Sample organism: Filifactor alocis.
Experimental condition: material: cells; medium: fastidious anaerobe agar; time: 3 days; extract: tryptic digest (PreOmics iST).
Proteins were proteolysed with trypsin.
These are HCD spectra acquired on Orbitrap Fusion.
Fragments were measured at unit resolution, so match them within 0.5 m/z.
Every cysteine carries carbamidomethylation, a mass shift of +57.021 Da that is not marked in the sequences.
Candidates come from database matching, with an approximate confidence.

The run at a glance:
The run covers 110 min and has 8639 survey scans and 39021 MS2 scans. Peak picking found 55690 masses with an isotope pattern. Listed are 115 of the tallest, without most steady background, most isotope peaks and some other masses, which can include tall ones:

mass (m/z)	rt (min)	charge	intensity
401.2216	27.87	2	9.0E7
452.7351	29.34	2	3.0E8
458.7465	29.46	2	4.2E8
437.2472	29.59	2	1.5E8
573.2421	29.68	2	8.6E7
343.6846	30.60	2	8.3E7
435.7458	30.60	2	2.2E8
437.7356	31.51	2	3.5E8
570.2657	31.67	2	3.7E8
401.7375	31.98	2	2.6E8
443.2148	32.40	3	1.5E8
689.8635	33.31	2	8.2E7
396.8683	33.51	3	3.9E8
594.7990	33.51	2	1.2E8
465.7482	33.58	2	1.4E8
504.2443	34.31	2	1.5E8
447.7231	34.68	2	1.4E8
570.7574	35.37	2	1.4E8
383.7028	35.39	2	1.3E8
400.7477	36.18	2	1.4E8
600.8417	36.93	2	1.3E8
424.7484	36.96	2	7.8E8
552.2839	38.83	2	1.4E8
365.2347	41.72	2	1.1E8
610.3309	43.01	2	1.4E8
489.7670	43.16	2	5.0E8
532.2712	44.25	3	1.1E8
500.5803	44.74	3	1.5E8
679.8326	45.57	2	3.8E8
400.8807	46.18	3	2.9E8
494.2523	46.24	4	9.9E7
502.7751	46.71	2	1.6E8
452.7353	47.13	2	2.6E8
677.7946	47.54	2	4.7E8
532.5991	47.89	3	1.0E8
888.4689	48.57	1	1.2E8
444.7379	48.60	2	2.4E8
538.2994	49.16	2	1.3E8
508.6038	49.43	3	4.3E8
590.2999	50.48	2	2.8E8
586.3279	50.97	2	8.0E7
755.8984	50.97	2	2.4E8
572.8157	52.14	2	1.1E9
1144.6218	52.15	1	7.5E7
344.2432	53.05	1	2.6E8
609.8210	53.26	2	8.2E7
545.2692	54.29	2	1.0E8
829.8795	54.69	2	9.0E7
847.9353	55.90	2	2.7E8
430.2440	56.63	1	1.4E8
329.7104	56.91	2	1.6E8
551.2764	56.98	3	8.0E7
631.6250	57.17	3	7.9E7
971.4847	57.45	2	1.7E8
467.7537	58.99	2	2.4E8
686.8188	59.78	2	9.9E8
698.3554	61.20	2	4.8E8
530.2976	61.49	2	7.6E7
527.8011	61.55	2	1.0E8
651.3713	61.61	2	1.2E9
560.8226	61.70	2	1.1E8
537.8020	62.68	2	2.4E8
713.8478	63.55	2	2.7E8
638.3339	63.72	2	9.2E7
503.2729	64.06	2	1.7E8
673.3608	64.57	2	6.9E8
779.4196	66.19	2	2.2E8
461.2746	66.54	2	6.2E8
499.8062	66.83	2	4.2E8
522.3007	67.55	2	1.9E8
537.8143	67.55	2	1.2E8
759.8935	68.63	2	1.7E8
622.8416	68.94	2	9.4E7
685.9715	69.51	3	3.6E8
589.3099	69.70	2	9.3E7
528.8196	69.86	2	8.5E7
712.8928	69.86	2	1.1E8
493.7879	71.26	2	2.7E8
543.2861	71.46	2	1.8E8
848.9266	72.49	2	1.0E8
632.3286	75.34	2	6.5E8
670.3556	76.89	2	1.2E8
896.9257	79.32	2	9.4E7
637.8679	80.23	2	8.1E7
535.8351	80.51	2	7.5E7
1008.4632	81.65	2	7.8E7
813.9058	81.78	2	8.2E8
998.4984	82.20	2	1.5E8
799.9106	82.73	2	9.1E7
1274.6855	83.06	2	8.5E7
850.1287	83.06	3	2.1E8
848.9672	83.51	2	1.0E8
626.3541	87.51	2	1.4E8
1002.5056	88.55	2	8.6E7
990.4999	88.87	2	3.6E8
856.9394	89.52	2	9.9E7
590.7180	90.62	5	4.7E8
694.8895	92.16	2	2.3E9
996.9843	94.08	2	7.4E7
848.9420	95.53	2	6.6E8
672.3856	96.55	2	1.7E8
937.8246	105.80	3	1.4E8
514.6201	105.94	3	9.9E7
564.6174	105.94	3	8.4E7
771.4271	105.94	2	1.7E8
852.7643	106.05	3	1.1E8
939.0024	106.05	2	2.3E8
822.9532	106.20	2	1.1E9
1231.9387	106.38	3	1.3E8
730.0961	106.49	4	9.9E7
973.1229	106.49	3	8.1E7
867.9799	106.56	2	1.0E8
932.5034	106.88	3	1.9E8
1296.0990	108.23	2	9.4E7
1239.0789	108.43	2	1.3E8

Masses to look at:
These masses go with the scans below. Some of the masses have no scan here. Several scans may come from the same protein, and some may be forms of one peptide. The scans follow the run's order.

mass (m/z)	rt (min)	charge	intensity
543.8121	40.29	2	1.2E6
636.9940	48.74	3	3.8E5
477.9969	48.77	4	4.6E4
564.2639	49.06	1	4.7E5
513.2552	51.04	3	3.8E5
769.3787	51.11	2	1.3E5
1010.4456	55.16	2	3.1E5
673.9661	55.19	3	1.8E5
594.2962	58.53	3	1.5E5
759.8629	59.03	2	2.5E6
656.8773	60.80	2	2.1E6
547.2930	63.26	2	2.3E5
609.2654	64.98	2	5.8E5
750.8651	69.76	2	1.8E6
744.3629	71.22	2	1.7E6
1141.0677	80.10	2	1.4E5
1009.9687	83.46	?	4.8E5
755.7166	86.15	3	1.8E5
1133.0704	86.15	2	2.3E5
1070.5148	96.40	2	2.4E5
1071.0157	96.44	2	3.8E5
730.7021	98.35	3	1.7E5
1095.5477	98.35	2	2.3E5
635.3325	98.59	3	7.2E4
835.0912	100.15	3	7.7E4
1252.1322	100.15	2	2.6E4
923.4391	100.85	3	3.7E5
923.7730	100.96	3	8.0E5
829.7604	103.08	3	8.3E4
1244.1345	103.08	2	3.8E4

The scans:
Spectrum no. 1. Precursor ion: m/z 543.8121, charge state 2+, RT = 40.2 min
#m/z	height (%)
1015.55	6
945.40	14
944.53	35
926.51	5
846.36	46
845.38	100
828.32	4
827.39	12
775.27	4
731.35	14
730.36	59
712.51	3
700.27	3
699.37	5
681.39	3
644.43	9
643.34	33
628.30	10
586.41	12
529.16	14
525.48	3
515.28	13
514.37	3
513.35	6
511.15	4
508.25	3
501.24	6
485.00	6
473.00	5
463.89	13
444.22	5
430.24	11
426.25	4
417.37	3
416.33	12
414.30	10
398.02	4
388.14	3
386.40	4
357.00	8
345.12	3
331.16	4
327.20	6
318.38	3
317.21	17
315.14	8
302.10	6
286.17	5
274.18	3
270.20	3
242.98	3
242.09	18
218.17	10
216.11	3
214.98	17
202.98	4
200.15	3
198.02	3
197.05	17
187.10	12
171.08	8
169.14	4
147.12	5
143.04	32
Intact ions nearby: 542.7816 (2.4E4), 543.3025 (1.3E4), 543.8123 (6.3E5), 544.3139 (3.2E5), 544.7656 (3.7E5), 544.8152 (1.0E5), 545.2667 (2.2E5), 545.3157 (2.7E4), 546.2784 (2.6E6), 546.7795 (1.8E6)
Peptide: AAVDSGAVVVAK
ID confidence: 99%
Protein: DNA-directed RNA polymerase subunit beta (rpoB, E8RK56)
Peak annotations: 143.04 -> b2, 147.12 -> y1, 200.15 -> y2-H2O, 218.17 -> y2, 242.09 -> b3, 317.21 -> y3, 414.30 -> y9-H2O++, 416.33 -> y4, 417.37 -> y4 isotope, 426.25 -> b5-H2O, 444.22 -> b5, 463.89 -> y10-H2O++, 501.24 -> b6, 508.25 -> y11++, 515.28 -> y5, 586.41 -> y6, 643.34 -> y7, 644.43 -> y7 isotope, 730.36 -> y8, 731.35 -> y8 isotope, 827.39 -> y9-H2O, 845.38 -> y9, 846.36 -> y9 isotope, 926.51 -> y10-H2O, 944.53 -> y10, 945.40 -> y10 isotope, 1015.55 -> y11

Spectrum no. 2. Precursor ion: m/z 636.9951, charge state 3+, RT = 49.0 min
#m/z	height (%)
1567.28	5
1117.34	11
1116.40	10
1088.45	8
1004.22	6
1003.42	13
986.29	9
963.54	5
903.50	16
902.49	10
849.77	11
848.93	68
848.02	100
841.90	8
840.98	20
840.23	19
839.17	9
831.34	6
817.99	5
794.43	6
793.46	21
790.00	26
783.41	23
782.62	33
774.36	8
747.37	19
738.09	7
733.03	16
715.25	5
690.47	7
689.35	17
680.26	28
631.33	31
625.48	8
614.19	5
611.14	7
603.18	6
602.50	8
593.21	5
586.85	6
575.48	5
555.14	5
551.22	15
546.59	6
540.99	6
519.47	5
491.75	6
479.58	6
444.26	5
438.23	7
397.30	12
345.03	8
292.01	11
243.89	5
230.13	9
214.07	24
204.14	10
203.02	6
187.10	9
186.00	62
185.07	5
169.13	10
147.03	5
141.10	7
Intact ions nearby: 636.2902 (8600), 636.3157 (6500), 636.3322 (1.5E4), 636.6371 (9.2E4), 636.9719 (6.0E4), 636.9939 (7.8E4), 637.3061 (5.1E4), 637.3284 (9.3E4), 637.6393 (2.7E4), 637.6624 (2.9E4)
Peptide: DNTNSREEGIIEIYKK
ID confidence: 99%
Protein: DNA-directed RNA polymerase subunit beta (rpoB, E8RK56)
Peak annotations: 147.03 -> y1, 230.13 -> b2, 345.03 -> b6++, 397.30 -> y6++, 438.23 -> y3, 546.59 -> y9++, 551.22 -> y4, 611.14 -> y10++, 631.33 -> parent-H2O+++, 680.26 -> y5, 689.35 -> y11++, 733.03 -> y12++, 790.00 -> y13++, 793.46 -> y6, 794.43 -> y6 isotope, 817.99 -> b14++, 831.34 -> y14-H2O++, 840.23 -> y14++, 963.54 -> y8, 986.29 -> b9-NH3, 1003.42 -> b9, 1004.22 -> b9 isotope, 1116.40 -> b10

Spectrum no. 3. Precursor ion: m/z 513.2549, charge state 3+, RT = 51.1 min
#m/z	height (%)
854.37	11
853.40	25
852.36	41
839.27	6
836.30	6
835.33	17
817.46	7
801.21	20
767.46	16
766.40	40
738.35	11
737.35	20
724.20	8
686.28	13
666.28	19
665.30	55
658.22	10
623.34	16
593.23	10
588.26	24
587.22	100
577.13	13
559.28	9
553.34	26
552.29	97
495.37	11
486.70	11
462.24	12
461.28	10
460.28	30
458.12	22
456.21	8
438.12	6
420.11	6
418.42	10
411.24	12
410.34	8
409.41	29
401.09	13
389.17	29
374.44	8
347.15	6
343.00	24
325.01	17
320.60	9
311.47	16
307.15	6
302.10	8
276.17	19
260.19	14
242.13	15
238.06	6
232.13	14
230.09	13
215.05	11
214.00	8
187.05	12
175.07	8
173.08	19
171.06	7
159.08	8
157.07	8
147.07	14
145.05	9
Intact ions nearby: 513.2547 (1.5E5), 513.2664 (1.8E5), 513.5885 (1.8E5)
Peptide: REDGEVDNYSLLK
ID confidence: 99%
Protein: DNA-directed RNA polymerase subunit beta (rpoB, E8RK56)
Peak annotations: 147.07 -> y1, 242.13 -> y2-H2O, 260.19 -> y2, 401.09 -> b3 or b7++, 458.12 -> b4 or b8++, 460.28 -> y4, 461.28 -> y4 isotope, 587.22 -> b5, 588.26 -> b5 isotope, 623.34 -> y5, 686.28 -> b6, 737.35 -> y6, 738.35 -> y6 isotope, 801.21 -> b7, 835.33 -> y7-NH3, 836.30 -> y7-NH3 isotope, 852.36 -> y7, 853.40 -> y7 isotope

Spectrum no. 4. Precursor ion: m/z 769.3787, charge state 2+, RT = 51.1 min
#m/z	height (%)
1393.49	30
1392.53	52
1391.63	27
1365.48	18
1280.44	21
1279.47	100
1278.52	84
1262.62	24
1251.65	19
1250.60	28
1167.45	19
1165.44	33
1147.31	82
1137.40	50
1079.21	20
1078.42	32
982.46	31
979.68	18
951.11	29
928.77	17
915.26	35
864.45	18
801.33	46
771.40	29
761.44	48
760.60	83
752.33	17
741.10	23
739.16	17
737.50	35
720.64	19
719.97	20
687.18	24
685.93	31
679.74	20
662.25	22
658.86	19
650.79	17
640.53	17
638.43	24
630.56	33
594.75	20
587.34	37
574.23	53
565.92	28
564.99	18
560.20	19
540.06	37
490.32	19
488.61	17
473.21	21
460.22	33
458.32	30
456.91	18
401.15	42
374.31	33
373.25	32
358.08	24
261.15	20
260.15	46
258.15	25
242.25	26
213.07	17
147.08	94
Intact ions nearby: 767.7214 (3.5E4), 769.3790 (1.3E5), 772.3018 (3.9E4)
The same neutral mass as scan 3, in a different charge state and at about the same time. Recurring here: that scan's b5, b7, y1, y2, y4 and y6.
Peptide: REDGEVDNYSLLK
ID confidence: 99%
Protein: DNA-directed RNA polymerase subunit beta (rpoB, E8RK56)
Peak annotations: 147.08 -> y1, 242.25 -> y2-H2O, 258.15 -> a2, 260.15 -> y2, 373.25 -> y3, 401.15 -> b3, 458.32 -> b8++ or b4, 460.22 -> y4, 587.34 -> b5, 737.50 -> y6, 760.60 -> parent-H2O++, 801.33 -> b7, 915.26 -> b8, 1078.42 -> b9, 1137.40 -> y10, 1165.44 -> b10, 1278.52 -> b11, 1391.63 -> b12

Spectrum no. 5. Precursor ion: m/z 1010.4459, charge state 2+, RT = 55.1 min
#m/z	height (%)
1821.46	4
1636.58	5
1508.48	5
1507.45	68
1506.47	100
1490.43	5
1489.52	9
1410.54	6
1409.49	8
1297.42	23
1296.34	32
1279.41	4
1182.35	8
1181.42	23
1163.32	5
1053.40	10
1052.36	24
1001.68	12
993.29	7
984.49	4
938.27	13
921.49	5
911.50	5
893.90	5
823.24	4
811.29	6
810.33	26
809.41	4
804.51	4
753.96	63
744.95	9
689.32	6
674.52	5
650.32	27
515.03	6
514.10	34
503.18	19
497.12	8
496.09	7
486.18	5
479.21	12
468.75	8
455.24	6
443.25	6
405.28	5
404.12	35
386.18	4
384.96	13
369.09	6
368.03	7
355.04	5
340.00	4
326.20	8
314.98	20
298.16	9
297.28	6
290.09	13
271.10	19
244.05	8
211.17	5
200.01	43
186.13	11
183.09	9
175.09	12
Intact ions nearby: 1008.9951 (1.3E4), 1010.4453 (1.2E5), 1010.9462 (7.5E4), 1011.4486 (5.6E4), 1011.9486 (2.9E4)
Peptide: AQANEPLDENQCFVNDR
ID confidence: 99%
Protein: DNA-directed RNA polymerase subunit beta (rpoB, E8RK56)
Peak annotations: 175.09 -> y1, 183.09 -> b2-NH3, 200.01 -> b2, 271.10 -> b3, 290.09 -> y2, 368.03 -> b4-NH3, 384.96 -> b4, 404.12 -> y3, 405.28 -> y3 isotope, 496.09 -> b5-H2O, 497.12 -> b5-NH3, 503.18 -> y4, 514.10 -> b5, 515.03 -> b5 isotope, 650.32 -> y5, 744.95 -> y12-H2O++, 753.96 -> y12++, 809.41 -> y13-H2O++, 810.33 -> y6, 938.27 -> y7, 1001.68 -> parent-H2O++, 1052.36 -> y8, 1053.40 -> y8 isotope, 1163.32 -> y9-H2O, 1181.42 -> y9, 1182.35 -> y9 isotope, 1279.41 -> y10-NH3, 1296.34 -> y10, 1297.42 -> y10 isotope, 1409.49 -> y11, 1410.54 -> y11 isotope, 1489.52 -> y12-NH3 or a13, 1506.47 -> y12, 1507.45 -> y12 isotope

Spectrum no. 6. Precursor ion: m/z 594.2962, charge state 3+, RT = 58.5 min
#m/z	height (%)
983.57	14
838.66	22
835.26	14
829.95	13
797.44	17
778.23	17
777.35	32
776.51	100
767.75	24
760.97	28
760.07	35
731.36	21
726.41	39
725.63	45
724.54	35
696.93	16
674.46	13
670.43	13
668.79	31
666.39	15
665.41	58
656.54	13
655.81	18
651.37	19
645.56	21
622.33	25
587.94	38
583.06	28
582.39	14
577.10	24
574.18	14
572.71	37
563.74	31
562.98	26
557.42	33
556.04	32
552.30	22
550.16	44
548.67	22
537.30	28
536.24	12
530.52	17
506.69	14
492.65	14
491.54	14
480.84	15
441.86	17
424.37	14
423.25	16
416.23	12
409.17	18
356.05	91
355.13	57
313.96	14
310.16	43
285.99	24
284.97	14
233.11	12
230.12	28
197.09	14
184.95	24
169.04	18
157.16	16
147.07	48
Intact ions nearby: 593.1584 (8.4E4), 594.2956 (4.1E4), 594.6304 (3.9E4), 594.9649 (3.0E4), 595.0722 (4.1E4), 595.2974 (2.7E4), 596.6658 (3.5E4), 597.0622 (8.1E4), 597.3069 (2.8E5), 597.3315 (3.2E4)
Relative to scan 2, the neutral mass is about 128.10 Da lighter. Recurring here: scan 2's b2 and y1. Shifted by that mass, divided by the ion's charge: that scan's y3 to 310.16 (y2 here), y4 to 423.25 (y3 here), y5 to 552.30 (y4 here), y6 to 665.41 (y5 here), y12++ to 668.79 (y11++ here).
Peptide: DNTNSREEGIIEIYK
ID confidence: 99%
Protein: DNA-directed RNA polymerase subunit beta (rpoB, E8RK56)
Peak annotations: 147.07 -> y1, 230.12 -> b2, 310.16 -> y2, 423.25 -> y3, 552.30 -> y4, 556.04 -> y14+++, 665.41 -> y5, 666.39 -> y5 isotope, 668.79 -> y11++, 776.51 -> y13++

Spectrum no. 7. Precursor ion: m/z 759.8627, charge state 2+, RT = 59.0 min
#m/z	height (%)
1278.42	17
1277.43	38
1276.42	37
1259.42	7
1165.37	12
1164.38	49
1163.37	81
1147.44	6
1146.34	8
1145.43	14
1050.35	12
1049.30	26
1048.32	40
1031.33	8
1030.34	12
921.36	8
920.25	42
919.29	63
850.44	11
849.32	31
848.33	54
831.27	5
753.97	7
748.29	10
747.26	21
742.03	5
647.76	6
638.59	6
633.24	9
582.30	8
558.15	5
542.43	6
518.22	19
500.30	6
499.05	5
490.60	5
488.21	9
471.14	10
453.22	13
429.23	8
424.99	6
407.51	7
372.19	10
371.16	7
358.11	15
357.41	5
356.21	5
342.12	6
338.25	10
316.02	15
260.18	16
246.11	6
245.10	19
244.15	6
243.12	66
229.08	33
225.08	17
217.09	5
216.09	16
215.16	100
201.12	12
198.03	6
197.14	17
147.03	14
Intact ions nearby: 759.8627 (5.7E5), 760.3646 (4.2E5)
Peptide: EILDEATNDEELK
ID confidence: 99%
Protein: DNA-directed RNA polymerase subunit beta (rpoB, E8RK56)
Peak annotations: 147.03 -> y1, 215.16 -> a2, 225.08 -> b2-H2O, 243.12 -> b2, 260.18 -> y2, 338.25 -> b3-H2O, 356.21 -> b3, 371.16 -> y3-H2O, 372.19 -> y3-NH3, 453.22 -> b4-H2O, 471.14 -> b4, 500.30 -> y4-H2O, 518.22 -> y4, 582.30 -> b5-H2O or y10++, 633.24 -> y5, 638.59 -> y11++, 747.26 -> y6, 748.29 -> y6 isotope, 831.27 -> y7-NH3, 848.33 -> y7, 849.32 -> y7 isotope, 919.29 -> y8, 920.25 -> y8 isotope, 1030.34 -> y9-H2O, 1031.33 -> y9-H2O isotope, 1048.32 -> y9, 1049.30 -> y9 isotope, 1145.43 -> y10-H2O, 1146.34 -> y10-H2O isotope, 1163.37 -> y10, 1164.38 -> y10 isotope, 1276.42 -> y11

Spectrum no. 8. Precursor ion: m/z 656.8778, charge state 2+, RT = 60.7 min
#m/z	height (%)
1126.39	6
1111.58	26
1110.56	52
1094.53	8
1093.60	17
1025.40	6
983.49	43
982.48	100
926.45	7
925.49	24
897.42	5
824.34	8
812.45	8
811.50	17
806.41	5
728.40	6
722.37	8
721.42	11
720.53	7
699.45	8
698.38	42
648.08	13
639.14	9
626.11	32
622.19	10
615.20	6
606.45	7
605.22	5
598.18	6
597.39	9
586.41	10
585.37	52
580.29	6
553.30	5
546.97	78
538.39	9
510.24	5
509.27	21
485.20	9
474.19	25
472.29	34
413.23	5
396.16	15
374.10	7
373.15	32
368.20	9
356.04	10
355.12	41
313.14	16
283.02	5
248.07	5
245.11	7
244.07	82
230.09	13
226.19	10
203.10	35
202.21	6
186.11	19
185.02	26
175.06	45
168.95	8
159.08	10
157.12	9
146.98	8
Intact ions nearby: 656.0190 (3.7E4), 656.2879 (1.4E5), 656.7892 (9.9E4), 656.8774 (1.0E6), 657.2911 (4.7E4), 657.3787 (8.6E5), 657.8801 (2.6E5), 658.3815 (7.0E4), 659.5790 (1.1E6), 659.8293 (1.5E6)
Peptide: TTQGNLLLVEPK
ID confidence: 99%
Protein: DNA-directed RNA polymerase subunit beta (rpoB, E8RK56)
Peak annotations: 146.98 -> y1, 175.06 -> a2, 185.02 -> b2-H2O, 203.10 -> b2, 226.19 -> y2-H2O, 244.07 -> y2, 313.14 -> b3-H2O, 355.12 -> y3-H2O, 356.04 -> y3-H2O isotope, 373.15 -> y3, 374.10 -> y3 isotope, 472.29 -> y4, 474.19 -> a5, 485.20 -> b5-NH3, 546.97 -> y10-H2O++, 585.37 -> y5, 586.41 -> y5 isotope, 597.39 -> y11-H2O++ or b6-H2O, 606.45 -> y11++, 615.20 -> b6, 648.08 -> parent-H2O++, 698.38 -> y6, 699.45 -> y6 isotope, 728.40 -> b7, 811.50 -> y7, 812.45 -> y7 isotope, 824.34 -> b8-NH3, 925.49 -> y8, 926.45 -> y8 isotope, 982.48 -> y9, 983.49 -> y9 isotope, 1093.60 -> y10-NH3, 1094.53 -> y10-NH3 isotope, 1110.56 -> y10, 1111.58 -> y10 isotope

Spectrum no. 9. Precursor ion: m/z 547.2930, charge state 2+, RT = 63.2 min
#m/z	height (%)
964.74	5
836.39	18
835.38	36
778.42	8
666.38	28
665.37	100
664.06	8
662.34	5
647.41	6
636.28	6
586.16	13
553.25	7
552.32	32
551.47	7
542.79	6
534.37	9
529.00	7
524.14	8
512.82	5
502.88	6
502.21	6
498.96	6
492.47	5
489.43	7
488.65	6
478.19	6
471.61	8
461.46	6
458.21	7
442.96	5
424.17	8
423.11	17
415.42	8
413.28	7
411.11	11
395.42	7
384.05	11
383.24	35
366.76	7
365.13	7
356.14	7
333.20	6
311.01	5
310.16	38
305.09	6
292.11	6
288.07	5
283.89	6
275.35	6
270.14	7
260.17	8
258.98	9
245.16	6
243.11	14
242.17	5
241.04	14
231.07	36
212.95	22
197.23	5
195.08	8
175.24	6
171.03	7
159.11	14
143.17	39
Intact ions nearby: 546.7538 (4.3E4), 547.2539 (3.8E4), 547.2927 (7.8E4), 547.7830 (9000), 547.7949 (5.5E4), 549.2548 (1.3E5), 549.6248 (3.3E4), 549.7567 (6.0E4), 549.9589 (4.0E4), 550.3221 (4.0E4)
Relative to scan 6, this peptide measures about 687.30 Da lighter. The peaks in common include that scan's y2, y3, y4 and y5.
Peptide: EEGIIEIYK
ID confidence: 99%
Protein: DNA-directed RNA polymerase subunit beta (rpoB, E8RK56)
Peak annotations: 231.07 -> a2, 241.04 -> b2-H2O, 258.98 -> b2, 288.07 -> a3, 292.11 -> y2-H2O, 310.16 -> y2, 333.20 -> y5++, 411.11 -> b4-H2O, 423.11 -> y3, 524.14 -> b5-H2O, 534.37 -> y4-H2O, 552.32 -> y4, 553.25 -> y4 isotope, 647.41 -> y5-H2O, 665.37 -> y5, 666.38 -> y5 isotope, 778.42 -> y6, 835.38 -> y7, 836.39 -> y7 isotope

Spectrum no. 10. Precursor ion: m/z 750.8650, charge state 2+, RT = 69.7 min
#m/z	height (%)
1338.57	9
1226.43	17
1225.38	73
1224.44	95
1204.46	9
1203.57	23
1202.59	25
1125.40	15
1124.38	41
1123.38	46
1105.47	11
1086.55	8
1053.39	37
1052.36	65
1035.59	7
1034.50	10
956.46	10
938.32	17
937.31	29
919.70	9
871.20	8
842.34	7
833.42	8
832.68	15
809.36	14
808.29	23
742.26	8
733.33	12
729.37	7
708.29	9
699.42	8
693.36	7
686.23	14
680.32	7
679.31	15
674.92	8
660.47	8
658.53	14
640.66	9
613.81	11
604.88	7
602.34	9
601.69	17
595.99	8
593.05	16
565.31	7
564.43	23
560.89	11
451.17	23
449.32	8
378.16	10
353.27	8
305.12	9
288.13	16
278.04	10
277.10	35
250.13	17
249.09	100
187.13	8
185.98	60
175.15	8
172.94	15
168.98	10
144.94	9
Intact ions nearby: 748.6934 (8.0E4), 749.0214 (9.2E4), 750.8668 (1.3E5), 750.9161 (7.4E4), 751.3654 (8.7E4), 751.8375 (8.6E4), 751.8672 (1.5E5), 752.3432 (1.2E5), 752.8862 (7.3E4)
Peptide: YLTADEEDLYIR
ID confidence: 99%
Protein: DNA-directed RNA polymerase subunit beta (rpoB, E8RK56)
Peak annotations: 175.15 -> y1, 249.09 -> a2, 277.10 -> b2, 288.13 -> y2, 378.16 -> b3, 451.17 -> y3, 660.47 -> y11-H2O++, 679.31 -> y5, 680.32 -> y5 isotope, 693.36 -> b6, 808.29 -> y6, 809.36 -> y6 isotope, 937.31 -> b8 or y7, 1052.36 -> y8, 1053.39 -> y8 isotope, 1105.47 -> y9-H2O, 1123.38 -> y9, 1124.38 -> y9 isotope, 1224.44 -> y10, 1225.38 -> y10 isotope

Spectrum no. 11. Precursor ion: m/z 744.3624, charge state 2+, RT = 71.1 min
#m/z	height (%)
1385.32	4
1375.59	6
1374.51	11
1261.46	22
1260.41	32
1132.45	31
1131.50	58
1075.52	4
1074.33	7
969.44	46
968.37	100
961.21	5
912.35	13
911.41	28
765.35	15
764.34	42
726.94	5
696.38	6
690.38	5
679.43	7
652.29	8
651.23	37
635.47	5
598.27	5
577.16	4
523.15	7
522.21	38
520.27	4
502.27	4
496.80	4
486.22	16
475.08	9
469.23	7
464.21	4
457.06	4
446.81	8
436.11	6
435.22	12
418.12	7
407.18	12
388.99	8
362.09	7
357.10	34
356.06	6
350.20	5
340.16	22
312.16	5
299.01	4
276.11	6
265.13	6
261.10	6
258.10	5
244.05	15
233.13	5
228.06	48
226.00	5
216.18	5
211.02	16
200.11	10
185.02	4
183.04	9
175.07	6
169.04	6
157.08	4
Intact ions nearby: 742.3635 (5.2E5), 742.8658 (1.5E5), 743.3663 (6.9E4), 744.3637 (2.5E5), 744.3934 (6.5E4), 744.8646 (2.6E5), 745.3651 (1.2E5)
Peptide: INEYGFIESPYR
ID confidence: 99%
Protein: DNA-directed RNA polymerase subunit beta (rpoB, E8RK56)
Peak annotations: 157.08 -> y1-H2O, 175.07 -> y1, 200.11 -> a2, 211.02 -> b2-NH3, 228.06 -> b2, 340.16 -> b3-NH3, 357.10 -> b3, 418.12 -> y3-NH3, 435.22 -> y3, 502.27 -> b4-H2O, 520.27 -> b4, 522.21 -> y4, 523.15 -> y4 isotope, 577.16 -> b5, 651.23 -> y5, 652.29 -> y5 isotope, 764.34 -> y6, 765.35 -> y6 isotope, 911.41 -> y7, 912.35 -> y7 isotope, 968.37 -> y8, 969.44 -> y8 isotope, 1131.50 -> y9, 1132.45 -> y9 isotope, 1260.41 -> y10, 1261.46 -> y10 isotope, 1374.51 -> y11, 1375.59 -> y11 isotope

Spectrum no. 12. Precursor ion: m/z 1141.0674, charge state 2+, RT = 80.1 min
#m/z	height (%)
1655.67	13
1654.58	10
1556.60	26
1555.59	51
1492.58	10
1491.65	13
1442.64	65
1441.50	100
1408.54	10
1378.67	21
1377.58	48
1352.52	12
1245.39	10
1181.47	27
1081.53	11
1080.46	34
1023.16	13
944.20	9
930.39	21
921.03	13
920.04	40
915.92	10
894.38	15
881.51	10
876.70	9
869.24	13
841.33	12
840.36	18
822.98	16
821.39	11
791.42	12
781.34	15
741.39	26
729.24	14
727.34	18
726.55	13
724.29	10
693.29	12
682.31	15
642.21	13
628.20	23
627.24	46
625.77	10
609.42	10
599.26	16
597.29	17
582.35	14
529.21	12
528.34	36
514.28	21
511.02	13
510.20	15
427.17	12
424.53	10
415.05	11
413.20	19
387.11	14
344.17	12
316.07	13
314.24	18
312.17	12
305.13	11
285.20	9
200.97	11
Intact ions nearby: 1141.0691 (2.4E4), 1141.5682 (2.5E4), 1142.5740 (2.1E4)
Peptide: VLAEDVVNPYTGELVM[Oxidation]ETGTK
ID confidence: 99%
Protein: DNA-directed RNA polymerase subunit beta (rpoB, E8RK56)
Peak annotations: 305.13 -> y3, 413.20 -> b4, 510.20 -> b5-H2O, 528.34 -> b5, 529.21 -> b5 isotope, 582.35 -> y11-H2O++, 599.26 -> a6, 627.24 -> b6, 628.20 -> b6 isotope, 682.31 -> y6, 781.34 -> y7, 840.36 -> b8, 841.33 -> b8 isotope, 894.38 -> y8, 1080.46 -> y10, 1081.53 -> y10 isotope, 1181.47 -> y11, 1441.50 -> y13, 1442.64 -> y13 isotope, 1555.59 -> y14, 1556.60 -> y14 isotope

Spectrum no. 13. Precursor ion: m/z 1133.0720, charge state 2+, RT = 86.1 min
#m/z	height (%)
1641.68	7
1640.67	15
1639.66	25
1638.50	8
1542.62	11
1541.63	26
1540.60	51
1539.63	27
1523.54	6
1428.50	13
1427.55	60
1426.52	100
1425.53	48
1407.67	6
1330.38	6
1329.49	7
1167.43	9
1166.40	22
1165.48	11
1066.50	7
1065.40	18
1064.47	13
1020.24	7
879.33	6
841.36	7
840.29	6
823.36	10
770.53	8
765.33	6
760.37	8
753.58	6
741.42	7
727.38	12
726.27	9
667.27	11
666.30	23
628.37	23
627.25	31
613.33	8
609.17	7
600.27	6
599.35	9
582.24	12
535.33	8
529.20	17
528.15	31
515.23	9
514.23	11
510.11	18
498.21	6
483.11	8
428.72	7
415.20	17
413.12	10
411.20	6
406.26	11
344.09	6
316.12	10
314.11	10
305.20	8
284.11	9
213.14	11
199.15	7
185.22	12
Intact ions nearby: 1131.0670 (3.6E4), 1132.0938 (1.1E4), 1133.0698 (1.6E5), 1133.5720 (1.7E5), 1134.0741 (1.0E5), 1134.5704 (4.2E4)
Compared with scan 12, the neutral mass is about 15.99 Da lighter. The peaks in common include that scan's b4, b5, b6, b8 and y3. Moved by the same mass: scan 12's y6 to 666.30, y7 to 765.33, y10 to 1064.47, y11 to 1165.48, y13 to 1425.53.
Peptide: VLAEDVVNPYTGELVMETGTK
ID confidence: 99%
Protein: DNA-directed RNA polymerase subunit beta (rpoB, E8RK56)
Peak annotations: 185.22 -> a2, 213.14 -> b2, 284.11 -> b3, 305.20 -> y3, 406.26 -> y4, 413.12 -> b4, 510.11 -> b5-H2O, 528.15 -> b5, 535.33 -> y5, 599.35 -> a6, 609.17 -> b6-H2O, 627.25 -> b6, 666.30 -> y6, 667.27 -> y6 isotope, 726.27 -> b7, 765.33 -> y7, 770.53 -> y14++, 823.36 -> b8-NH3, 840.29 -> b8, 1064.47 -> y10, 1165.48 -> y11, 1407.67 -> y13-H2O, 1425.53 -> y13, 1539.63 -> y14

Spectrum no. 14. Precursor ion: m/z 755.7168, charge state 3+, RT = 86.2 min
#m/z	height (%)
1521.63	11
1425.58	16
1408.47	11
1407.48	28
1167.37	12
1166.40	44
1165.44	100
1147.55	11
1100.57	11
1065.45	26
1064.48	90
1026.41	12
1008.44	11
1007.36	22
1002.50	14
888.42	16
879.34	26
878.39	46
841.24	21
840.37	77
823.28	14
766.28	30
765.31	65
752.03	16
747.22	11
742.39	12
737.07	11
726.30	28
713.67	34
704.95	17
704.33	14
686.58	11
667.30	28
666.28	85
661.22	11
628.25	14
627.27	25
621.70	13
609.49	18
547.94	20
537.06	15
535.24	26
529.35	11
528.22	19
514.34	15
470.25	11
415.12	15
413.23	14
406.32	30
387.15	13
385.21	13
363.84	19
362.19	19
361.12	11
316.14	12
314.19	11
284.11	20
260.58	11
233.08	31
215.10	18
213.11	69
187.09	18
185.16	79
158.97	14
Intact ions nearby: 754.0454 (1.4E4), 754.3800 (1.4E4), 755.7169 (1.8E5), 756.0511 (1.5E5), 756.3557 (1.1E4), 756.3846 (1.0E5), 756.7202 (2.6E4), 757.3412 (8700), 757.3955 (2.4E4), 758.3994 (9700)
Same neutral mass as scan 13, at another charge and at about the same time. The peaks in common include that scan's b8, y4, y5, y6, y7, y10, y11 and y13.
Peptide: VLAEDVVNPYTGELVMETGTK
ID confidence: 99%
Protein: DNA-directed RNA polymerase subunit beta (rpoB, E8RK56)
Peak annotations: 185.16 -> a2, 213.11 -> b2, 284.11 -> b3, 363.84 -> b7++, 385.21 -> a4, 406.32 -> y4, 413.23 -> b4, 528.22 -> b5, 535.24 -> y5, 627.27 -> b6, 666.28 -> y6, 667.30 -> y6 isotope, 704.33 -> y13-H2O++, 713.67 -> y13++, 726.30 -> b7, 747.22 -> y7-H2O, 765.31 -> y7, 766.28 -> y7 isotope, 823.28 -> b8-NH3, 840.37 -> b8, 841.24 -> b8 isotope, 878.39 -> y8, 879.34 -> y8 isotope, 1007.36 -> y9, 1008.44 -> y9 isotope, 1064.48 -> y10, 1065.45 -> y10 isotope, 1100.57 -> b10, 1165.44 -> y11, 1166.40 -> y11 isotope, 1425.58 -> y13, 1521.63 -> y14-H2O

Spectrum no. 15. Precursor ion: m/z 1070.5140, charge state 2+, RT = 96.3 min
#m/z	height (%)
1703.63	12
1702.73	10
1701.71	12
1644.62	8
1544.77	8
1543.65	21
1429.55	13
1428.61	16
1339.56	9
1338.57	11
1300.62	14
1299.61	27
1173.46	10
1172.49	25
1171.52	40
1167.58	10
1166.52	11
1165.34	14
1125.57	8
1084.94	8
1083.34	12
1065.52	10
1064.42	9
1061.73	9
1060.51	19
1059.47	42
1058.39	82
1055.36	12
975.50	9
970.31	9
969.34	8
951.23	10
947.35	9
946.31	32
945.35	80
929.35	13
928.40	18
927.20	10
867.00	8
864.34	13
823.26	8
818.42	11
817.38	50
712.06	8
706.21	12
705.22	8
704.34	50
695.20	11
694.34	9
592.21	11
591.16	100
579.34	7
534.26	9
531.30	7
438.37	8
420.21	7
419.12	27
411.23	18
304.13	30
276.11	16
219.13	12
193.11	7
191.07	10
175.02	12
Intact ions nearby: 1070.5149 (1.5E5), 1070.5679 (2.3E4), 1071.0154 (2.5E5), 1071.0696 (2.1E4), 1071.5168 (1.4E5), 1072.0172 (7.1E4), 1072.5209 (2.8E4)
Peptide: AFGYGTDEQIIQLLGDDER
ID confidence: 99%
Protein: DNA-directed RNA polymerase subunit beta (rpoB, E8RK56)
Peak annotations: 175.02 -> y1, 191.07 -> a2, 219.13 -> b2, 276.11 -> b3, 304.13 -> y2, 411.23 -> a4, 419.12 -> y3, 420.21 -> y3 isotope, 534.26 -> y4, 579.34 -> b6-H2O, 591.16 -> y5, 592.21 -> y5 isotope, 694.34 -> b7-H2O, 695.20 -> b7-NH3, 704.34 -> y6, 705.22 -> y6 isotope, 712.06 -> b7, 817.38 -> y7, 818.42 -> y7 isotope, 823.26 -> b8-H2O, 928.40 -> y8-NH3, 929.35 -> y8-NH3 isotope, 945.35 -> y8, 946.31 -> y8 isotope, 951.23 -> b9-H2O, 969.34 -> b9, 1058.39 -> y9, 1059.47 -> y9 isotope, 1064.42 -> b10-H2O, 1171.52 -> y10, 1172.49 -> y10 isotope, 1299.61 -> y11, 1300.62 -> y11 isotope, 1428.61 -> y12, 1429.55 -> y12 isotope, 1543.65 -> y13, 1544.77 -> y13 isotope, 1644.62 -> y14, 1701.71 -> y15, 1702.73 -> y15 isotope

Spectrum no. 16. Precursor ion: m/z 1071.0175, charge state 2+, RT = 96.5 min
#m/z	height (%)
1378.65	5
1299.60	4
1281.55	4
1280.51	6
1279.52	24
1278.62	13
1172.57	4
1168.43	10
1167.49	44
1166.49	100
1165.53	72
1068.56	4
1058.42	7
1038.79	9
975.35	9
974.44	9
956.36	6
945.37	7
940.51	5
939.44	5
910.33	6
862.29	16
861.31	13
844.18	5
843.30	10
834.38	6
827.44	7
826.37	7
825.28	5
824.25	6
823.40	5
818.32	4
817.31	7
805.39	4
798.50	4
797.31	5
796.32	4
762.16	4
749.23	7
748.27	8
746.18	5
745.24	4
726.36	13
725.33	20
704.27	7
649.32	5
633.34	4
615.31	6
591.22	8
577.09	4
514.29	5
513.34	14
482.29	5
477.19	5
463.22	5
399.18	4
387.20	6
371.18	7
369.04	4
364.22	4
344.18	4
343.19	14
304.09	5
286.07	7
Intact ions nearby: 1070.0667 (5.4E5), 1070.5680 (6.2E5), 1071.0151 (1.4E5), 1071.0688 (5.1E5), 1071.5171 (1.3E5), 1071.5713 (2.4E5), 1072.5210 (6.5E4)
Peptide: AFGYGTDEQIIQLLGDDER picked at isotope +1
ID confidence: 80%
Protein: DNA-directed RNA polymerase subunit beta (rpoB, E8RK56), if the peptide is right
Peak annotations: 286.07 -> y2-H2O, 304.09 -> y2, 591.22 -> y5, 704.27 -> y6, 817.31 -> y7, 818.32 -> y7 isotope, 945.37 -> y8, 1058.42 -> y9, 1299.60 -> y11

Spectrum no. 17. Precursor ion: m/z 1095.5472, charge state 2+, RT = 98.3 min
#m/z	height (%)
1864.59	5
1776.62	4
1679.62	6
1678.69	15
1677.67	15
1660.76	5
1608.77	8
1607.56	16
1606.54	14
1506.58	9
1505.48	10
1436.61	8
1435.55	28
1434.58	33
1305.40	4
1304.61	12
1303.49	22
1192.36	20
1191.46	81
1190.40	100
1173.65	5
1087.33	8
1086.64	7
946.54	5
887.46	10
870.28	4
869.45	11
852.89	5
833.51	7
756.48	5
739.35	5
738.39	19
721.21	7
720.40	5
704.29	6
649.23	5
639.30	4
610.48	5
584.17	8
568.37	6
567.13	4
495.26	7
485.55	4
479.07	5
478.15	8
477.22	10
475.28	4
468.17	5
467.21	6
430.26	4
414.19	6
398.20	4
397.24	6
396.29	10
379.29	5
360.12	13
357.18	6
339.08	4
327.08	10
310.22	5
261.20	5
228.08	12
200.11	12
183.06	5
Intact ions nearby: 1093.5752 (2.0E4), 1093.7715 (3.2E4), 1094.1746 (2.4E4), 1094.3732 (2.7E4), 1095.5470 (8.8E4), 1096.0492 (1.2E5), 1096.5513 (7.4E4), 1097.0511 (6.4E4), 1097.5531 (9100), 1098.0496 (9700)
Peptide: QVVSVATAMIPFLENDDANR
ID confidence: 99%
Protein: DNA-directed RNA polymerase subunit beta (rpoB, E8RK56)
Peak annotations: 200.11 -> a2, 228.08 -> b2, 327.08 -> b3, 360.12 -> y3, 414.19 -> b4, 475.28 -> y4, 495.26 -> b5-H2O, 567.13 -> b6-NH3, 584.17 -> b6, 704.29 -> y6, 738.39 -> b8-H2O, 756.48 -> b8, 869.45 -> b9-H2O, 887.46 -> b9, 1086.64 -> parent-H2O++, 1087.33 -> parent-NH3++, 1190.40 -> y10, 1191.46 -> y10 isotope, 1303.49 -> y11, 1304.61 -> y11 isotope, 1434.58 -> y12, 1435.55 -> y12 isotope, 1505.48 -> y13, 1506.58 -> y13 isotope, 1606.54 -> y14, 1607.56 -> y14 isotope, 1660.76 -> y15-NH3, 1677.67 -> y15, 1678.69 -> y15 isotope, 1776.62 -> y16

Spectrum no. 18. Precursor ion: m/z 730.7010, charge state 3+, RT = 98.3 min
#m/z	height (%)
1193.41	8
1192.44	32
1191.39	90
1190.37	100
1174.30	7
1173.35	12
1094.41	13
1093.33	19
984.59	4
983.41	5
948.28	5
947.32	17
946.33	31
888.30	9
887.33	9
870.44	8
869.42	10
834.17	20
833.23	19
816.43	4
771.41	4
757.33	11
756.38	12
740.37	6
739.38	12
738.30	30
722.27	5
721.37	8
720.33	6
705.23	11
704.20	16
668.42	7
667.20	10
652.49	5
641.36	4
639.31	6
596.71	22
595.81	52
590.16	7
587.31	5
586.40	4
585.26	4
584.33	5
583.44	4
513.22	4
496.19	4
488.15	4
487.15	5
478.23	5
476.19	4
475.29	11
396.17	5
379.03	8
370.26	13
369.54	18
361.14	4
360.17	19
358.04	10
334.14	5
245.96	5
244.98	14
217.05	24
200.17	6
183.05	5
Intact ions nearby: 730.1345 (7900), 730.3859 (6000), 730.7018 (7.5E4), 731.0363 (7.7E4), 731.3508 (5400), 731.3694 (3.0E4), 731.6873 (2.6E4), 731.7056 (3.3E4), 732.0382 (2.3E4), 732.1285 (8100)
The same neutral mass as scan 17, at another charge and at about the same time. Shared peaks include scan 17's b6, b8, b9, y3, y4, y6 and y10.
Peptide: QVVSVATAMIPFLENDDANR
ID confidence: 99%
Protein: DNA-directed RNA polymerase subunit beta (rpoB, E8RK56)
Peak annotations: 360.17 -> y3, 361.14 -> y3 isotope, 396.17 -> b4-H2O, 475.29 -> y4, 476.19 -> y4 isotope, 496.19 -> b5-NH3, 513.22 -> b5, 584.33 -> b6, 590.16 -> y5, 595.81 -> y10++, 652.49 -> y11++, 667.20 -> b7-H2O, 704.20 -> y6, 738.30 -> b8-H2O, 739.38 -> b8-H2O isotope, 756.38 -> b8, 833.23 -> y7, 869.42 -> b9-H2O, 887.33 -> b9, 946.33 -> y8, 947.32 -> y8 isotope, 983.41 -> b10-NH3, 1093.33 -> y9, 1094.41 -> y9 isotope, 1190.37 -> y10, 1191.39 -> y10 isotope

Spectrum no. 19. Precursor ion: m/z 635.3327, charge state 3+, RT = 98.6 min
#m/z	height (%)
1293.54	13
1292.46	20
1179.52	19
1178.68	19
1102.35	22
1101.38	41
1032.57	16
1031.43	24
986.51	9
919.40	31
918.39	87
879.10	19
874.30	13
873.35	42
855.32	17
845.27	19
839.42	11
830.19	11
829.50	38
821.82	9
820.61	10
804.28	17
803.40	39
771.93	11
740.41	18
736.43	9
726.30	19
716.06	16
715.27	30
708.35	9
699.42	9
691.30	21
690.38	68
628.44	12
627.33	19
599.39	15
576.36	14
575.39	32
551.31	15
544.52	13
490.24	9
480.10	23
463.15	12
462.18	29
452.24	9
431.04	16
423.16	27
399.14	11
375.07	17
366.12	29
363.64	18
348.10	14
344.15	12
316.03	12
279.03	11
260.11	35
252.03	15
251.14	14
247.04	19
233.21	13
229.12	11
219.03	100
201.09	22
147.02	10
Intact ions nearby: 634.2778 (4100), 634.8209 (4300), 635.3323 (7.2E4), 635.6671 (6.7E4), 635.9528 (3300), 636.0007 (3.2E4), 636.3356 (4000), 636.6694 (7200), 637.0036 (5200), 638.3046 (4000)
Peptide: FVDIHNFIDIDISDLK
ID confidence: 99%
Protein: DNA-directed RNA polymerase subunit beta (rpoB, E8RK56)
Peak annotations: 147.02 -> y1, 219.03 -> a2, 247.04 -> b2, 260.11 -> y2, 344.15 -> b3-H2O, 363.64 -> b6++, 375.07 -> y3, 462.18 -> y4, 463.15 -> y4 isotope, 551.31 -> b9++, 575.39 -> y5, 576.36 -> y5 isotope, 690.38 -> y6, 691.30 -> y6 isotope, 708.35 -> b6-H2O, 715.27 -> y12++, 726.30 -> b6, 771.93 -> y13++, 803.40 -> y7, 804.28 -> y7 isotope, 829.50 -> y14++, 855.32 -> b7-H2O, 873.35 -> b7, 874.30 -> b7 isotope, 879.10 -> y15++, 918.39 -> y8, 919.40 -> y8 isotope, 986.51 -> b8, 1031.43 -> y9, 1032.57 -> y9 isotope, 1101.38 -> b9, 1102.35 -> b9 isotope, 1178.68 -> y10, 1292.46 -> y11, 1293.54 -> y11 isotope

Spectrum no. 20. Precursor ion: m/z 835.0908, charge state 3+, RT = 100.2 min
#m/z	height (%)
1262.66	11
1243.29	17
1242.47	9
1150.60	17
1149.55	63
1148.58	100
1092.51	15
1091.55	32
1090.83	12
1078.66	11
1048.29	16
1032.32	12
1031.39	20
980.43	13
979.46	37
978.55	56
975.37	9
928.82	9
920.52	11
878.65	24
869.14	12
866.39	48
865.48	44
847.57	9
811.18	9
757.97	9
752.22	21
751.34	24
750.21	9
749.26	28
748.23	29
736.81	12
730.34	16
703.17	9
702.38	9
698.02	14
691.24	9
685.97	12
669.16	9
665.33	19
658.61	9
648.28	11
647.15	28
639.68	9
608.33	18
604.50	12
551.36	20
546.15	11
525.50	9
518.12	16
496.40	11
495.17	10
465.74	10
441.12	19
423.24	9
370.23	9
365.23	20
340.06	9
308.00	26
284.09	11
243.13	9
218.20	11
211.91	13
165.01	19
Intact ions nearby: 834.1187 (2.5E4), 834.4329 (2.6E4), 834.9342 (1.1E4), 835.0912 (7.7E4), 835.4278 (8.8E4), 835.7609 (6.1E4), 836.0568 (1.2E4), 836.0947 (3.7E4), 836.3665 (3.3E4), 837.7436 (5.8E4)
Peptide: M[Oxidation]CPIETPEGPNIGLINSLSVFAK
ID confidence: 99%
Protein: DNA-directed RNA polymerase subunit beta (rpoB, E8RK56)
Peak annotations: 218.20 -> y2, 308.00 -> b2, 365.23 -> y3, 518.12 -> b4, 551.36 -> y5, 647.15 -> b5, 648.28 -> b5 isotope, 736.81 -> y14++, 748.23 -> b6, 751.34 -> y7, 865.48 -> y8, 878.65 -> y17++, 928.82 -> y18++, 978.55 -> y9, 979.46 -> y9 isotope, 1031.39 -> b9, 1032.32 -> b9 isotope, 1091.55 -> y10, 1092.51 -> y10 isotope, 1148.58 -> y11, 1149.55 -> y11 isotope, 1242.47 -> b11

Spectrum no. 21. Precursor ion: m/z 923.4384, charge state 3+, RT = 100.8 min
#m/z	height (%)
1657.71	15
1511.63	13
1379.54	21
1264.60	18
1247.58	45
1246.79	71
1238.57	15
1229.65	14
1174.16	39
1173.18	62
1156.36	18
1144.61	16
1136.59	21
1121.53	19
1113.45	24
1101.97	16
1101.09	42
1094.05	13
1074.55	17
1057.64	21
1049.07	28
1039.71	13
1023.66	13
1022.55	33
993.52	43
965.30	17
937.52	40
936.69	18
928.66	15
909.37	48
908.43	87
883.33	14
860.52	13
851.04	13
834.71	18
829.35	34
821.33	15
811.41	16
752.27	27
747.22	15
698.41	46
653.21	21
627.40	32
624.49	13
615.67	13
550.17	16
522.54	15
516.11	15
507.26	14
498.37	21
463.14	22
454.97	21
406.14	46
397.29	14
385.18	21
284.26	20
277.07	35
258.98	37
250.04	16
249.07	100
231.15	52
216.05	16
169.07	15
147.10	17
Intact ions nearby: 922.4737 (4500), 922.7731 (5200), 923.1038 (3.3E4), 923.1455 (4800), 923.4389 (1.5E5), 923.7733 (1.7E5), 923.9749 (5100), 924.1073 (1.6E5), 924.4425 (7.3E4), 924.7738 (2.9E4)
Peptide: EFFGSSQLSQFMDQNNPLAELTHK
ID confidence: 99%
Protein: DNA-directed RNA polymerase subunit beta (rpoB, E8RK56)
Peak annotations: 147.10 -> y1, 249.07 -> a2, 277.07 -> b2, 284.26 -> y2, 385.18 -> y3, 406.14 -> b3-H2O or y7++, 463.14 -> b4-H2O, 498.37 -> y4, 550.17 -> b5-H2O, 627.40 -> y5, 698.41 -> y6, 811.41 -> y7, 829.35 -> y14++, 908.43 -> y8, 909.37 -> y8 isotope, 993.52 -> y17++, 1022.55 -> y9, 1023.66 -> y9 isotope, 1057.64 -> y18++, 1101.09 -> y19++, 1136.59 -> y10, 1144.61 -> y20++, 1173.18 -> y21++, 1246.79 -> y22++, 1264.60 -> y11, 1379.54 -> y12, 1657.71 -> y14

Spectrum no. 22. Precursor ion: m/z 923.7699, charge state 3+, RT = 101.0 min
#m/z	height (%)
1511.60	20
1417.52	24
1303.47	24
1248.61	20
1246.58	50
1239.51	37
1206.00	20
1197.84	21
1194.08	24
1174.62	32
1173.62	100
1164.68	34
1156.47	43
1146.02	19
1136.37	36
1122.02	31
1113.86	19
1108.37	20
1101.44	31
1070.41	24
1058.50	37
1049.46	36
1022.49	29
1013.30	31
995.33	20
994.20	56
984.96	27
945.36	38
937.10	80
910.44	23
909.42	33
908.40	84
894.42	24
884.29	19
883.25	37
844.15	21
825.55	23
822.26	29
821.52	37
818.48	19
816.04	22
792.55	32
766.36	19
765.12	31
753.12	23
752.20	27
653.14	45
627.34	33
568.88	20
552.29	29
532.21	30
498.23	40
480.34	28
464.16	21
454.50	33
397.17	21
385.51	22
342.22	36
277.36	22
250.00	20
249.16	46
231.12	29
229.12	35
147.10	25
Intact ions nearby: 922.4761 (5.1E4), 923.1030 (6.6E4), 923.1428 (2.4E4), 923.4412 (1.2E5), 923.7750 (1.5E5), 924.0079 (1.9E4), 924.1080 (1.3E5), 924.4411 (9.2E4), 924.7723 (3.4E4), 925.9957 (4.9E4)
Peptide: EFFGSSQLSQFMDQ[Deamidated]NNPLAELTHK
ID confidence: 45%
Lower-ranked matches: EFFGSSQLSQFMDQN[Deamidated]NPLAELTHK [25%]; EFFGSSQLSQ[Deamidated]FMDQNNPLAELTHK [10%]; EFFGSSQLSQFMDQNN[Deamidated]PLAELTHK [5%]
Same sequence; the site is what is uncertain.
Protein: DNA-directed RNA polymerase subunit beta (rpoB, E8RK56)
Peak annotations (best match): 147.10 -> y1, 249.16 -> a2, 480.34 -> y4-H2O, 498.23 -> y4, 568.88 -> y10++, 627.34 -> y5, 894.42 -> y15++, 908.40 -> y8, 909.42 -> y8 isotope, 937.10 -> y16++, 984.96 -> y17-H2O++, 994.20 -> y17++, 1022.49 -> y9, 1058.50 -> y18++, 1101.44 -> y19++, 1136.37 -> b20++ or y10, 1173.62 -> y21++, 1248.61 -> y11-NH3, 1303.47 -> b23-NH3++ or b23-H2O++, 1511.60 -> y13

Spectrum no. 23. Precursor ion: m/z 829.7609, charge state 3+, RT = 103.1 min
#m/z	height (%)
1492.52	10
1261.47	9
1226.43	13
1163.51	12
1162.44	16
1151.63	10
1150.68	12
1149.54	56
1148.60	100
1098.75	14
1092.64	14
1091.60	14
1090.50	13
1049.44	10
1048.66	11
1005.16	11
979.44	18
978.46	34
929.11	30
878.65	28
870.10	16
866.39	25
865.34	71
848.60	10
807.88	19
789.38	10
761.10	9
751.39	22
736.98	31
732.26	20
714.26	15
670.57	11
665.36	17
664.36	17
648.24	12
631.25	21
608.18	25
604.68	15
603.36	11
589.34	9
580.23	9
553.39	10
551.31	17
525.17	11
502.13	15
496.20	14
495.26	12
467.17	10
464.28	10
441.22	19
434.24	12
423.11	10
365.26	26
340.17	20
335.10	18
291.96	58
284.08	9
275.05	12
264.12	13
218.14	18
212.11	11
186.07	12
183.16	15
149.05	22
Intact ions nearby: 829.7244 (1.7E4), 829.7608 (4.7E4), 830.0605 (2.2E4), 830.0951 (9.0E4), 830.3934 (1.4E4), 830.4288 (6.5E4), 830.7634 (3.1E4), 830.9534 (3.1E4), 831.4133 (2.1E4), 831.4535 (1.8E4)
Compared with scan 20, this peptide measures about 15.99 Da lighter. Shared peaks include that scan's y7, y8, y9, y10, y11, y14++, y17++ and y18++. Moved by the same mass: scan 20's b2 to 291.96, b4 to 502.13, b5 to 631.25, b6 to 732.26, b11 to 1226.43.
Peptide: MCPIETPEGPNIGLINSLSVFAK
ID confidence: 99%
Protein: DNA-directed RNA polymerase subunit beta (rpoB, E8RK56)
Peak annotations: 183.16 -> y3++, 218.14 -> y2, 264.12 -> a2, 291.96 -> b2, 365.26 -> y3, 464.28 -> y4, 502.13 -> b4, 551.31 -> y5, 604.68 -> b11-H2O++, 631.25 -> b5, 664.36 -> y6, 670.57 -> b12++, 714.26 -> b6-H2O, 732.26 -> b6, 736.98 -> y14++, 751.39 -> y7, 865.34 -> y8, 866.39 -> y8 isotope, 878.65 -> y17++, 929.11 -> y18++, 978.46 -> y9, 979.44 -> y9 isotope, 1091.60 -> y10, 1098.75 -> y21++, 1148.60 -> y11, 1149.54 -> y11 isotope, 1226.43 -> b11

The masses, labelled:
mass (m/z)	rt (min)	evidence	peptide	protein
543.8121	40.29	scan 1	AAVDSGAVVVAK	rpoB
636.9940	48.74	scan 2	DNTNSREEGIIEIYKK	rpoB
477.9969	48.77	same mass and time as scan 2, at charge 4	DNTNSREEGIIEIYKK	rpoB
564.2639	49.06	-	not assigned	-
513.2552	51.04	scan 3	REDGEVDNYSLLK	rpoB
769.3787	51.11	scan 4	REDGEVDNYSLLK	rpoB
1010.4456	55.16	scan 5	AQANEPLDENQCFVNDR	rpoB
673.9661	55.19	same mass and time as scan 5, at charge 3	AQANEPLDENQCFVNDR	rpoB
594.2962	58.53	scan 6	DNTNSREEGIIEIYK	rpoB
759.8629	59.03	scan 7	EILDEATNDEELK	rpoB
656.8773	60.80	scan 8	TTQGNLLLVEPK	rpoB
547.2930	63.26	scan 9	EEGIIEIYK	rpoB
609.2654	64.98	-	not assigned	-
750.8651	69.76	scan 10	YLTADEEDLYIR	rpoB
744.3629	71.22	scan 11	INEYGFIESPYR	rpoB
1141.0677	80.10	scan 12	VLAEDVVNPYTGELVM[Oxidation]ETGTK	rpoB
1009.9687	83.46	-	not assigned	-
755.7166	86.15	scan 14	VLAEDVVNPYTGELVMETGTK	rpoB
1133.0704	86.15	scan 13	VLAEDVVNPYTGELVMETGTK	rpoB
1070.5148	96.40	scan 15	AFGYGTDEQIIQLLGDDER	rpoB
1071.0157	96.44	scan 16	AFGYGTDEQIIQLLGDDER picked at isotope +1 (uncertain)	rpoB, if the peptide is right
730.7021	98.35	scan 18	QVVSVATAMIPFLENDDANR	rpoB
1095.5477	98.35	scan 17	QVVSVATAMIPFLENDDANR	rpoB
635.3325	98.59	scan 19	FVDIHNFIDIDISDLK	rpoB
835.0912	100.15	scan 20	M[Oxidation]CPIETPEGPNIGLINSLSVFAK	rpoB
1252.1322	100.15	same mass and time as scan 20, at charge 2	M[Oxidation]CPIETPEGPNIGLINSLSVFAK	rpoB
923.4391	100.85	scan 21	EFFGSSQLSQFMDQNNPLAELTHK	rpoB
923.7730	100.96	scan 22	EFFGSSQLSQFMDQ[Deamidated]NNPLAELTHK (site uncertain)	rpoB
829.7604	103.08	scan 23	MCPIETPEGPNIGLINSLSVFAK	rpoB
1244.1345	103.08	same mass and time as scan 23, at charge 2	MCPIETPEGPNIGLINSLSVFAK	rpoB

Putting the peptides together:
- Scans 1, 2, 3, 4, 5, 6, 7, 8, 9, 10, 11, 12, 13, 14, 15, 17, 18, 19, 20, 21, 22 and 23: 16 peptides of DNA-directed RNA polymerase subunit beta (rpoB, E8RK56). These scans cover residues 205-223, 231-246, 296-316, 350-365, 377-389, 488-511, 542-576, 591-619, 624-635, 646-665, 695-706 and 723-735 of its 1244 residues. Scan 16 may belong here too.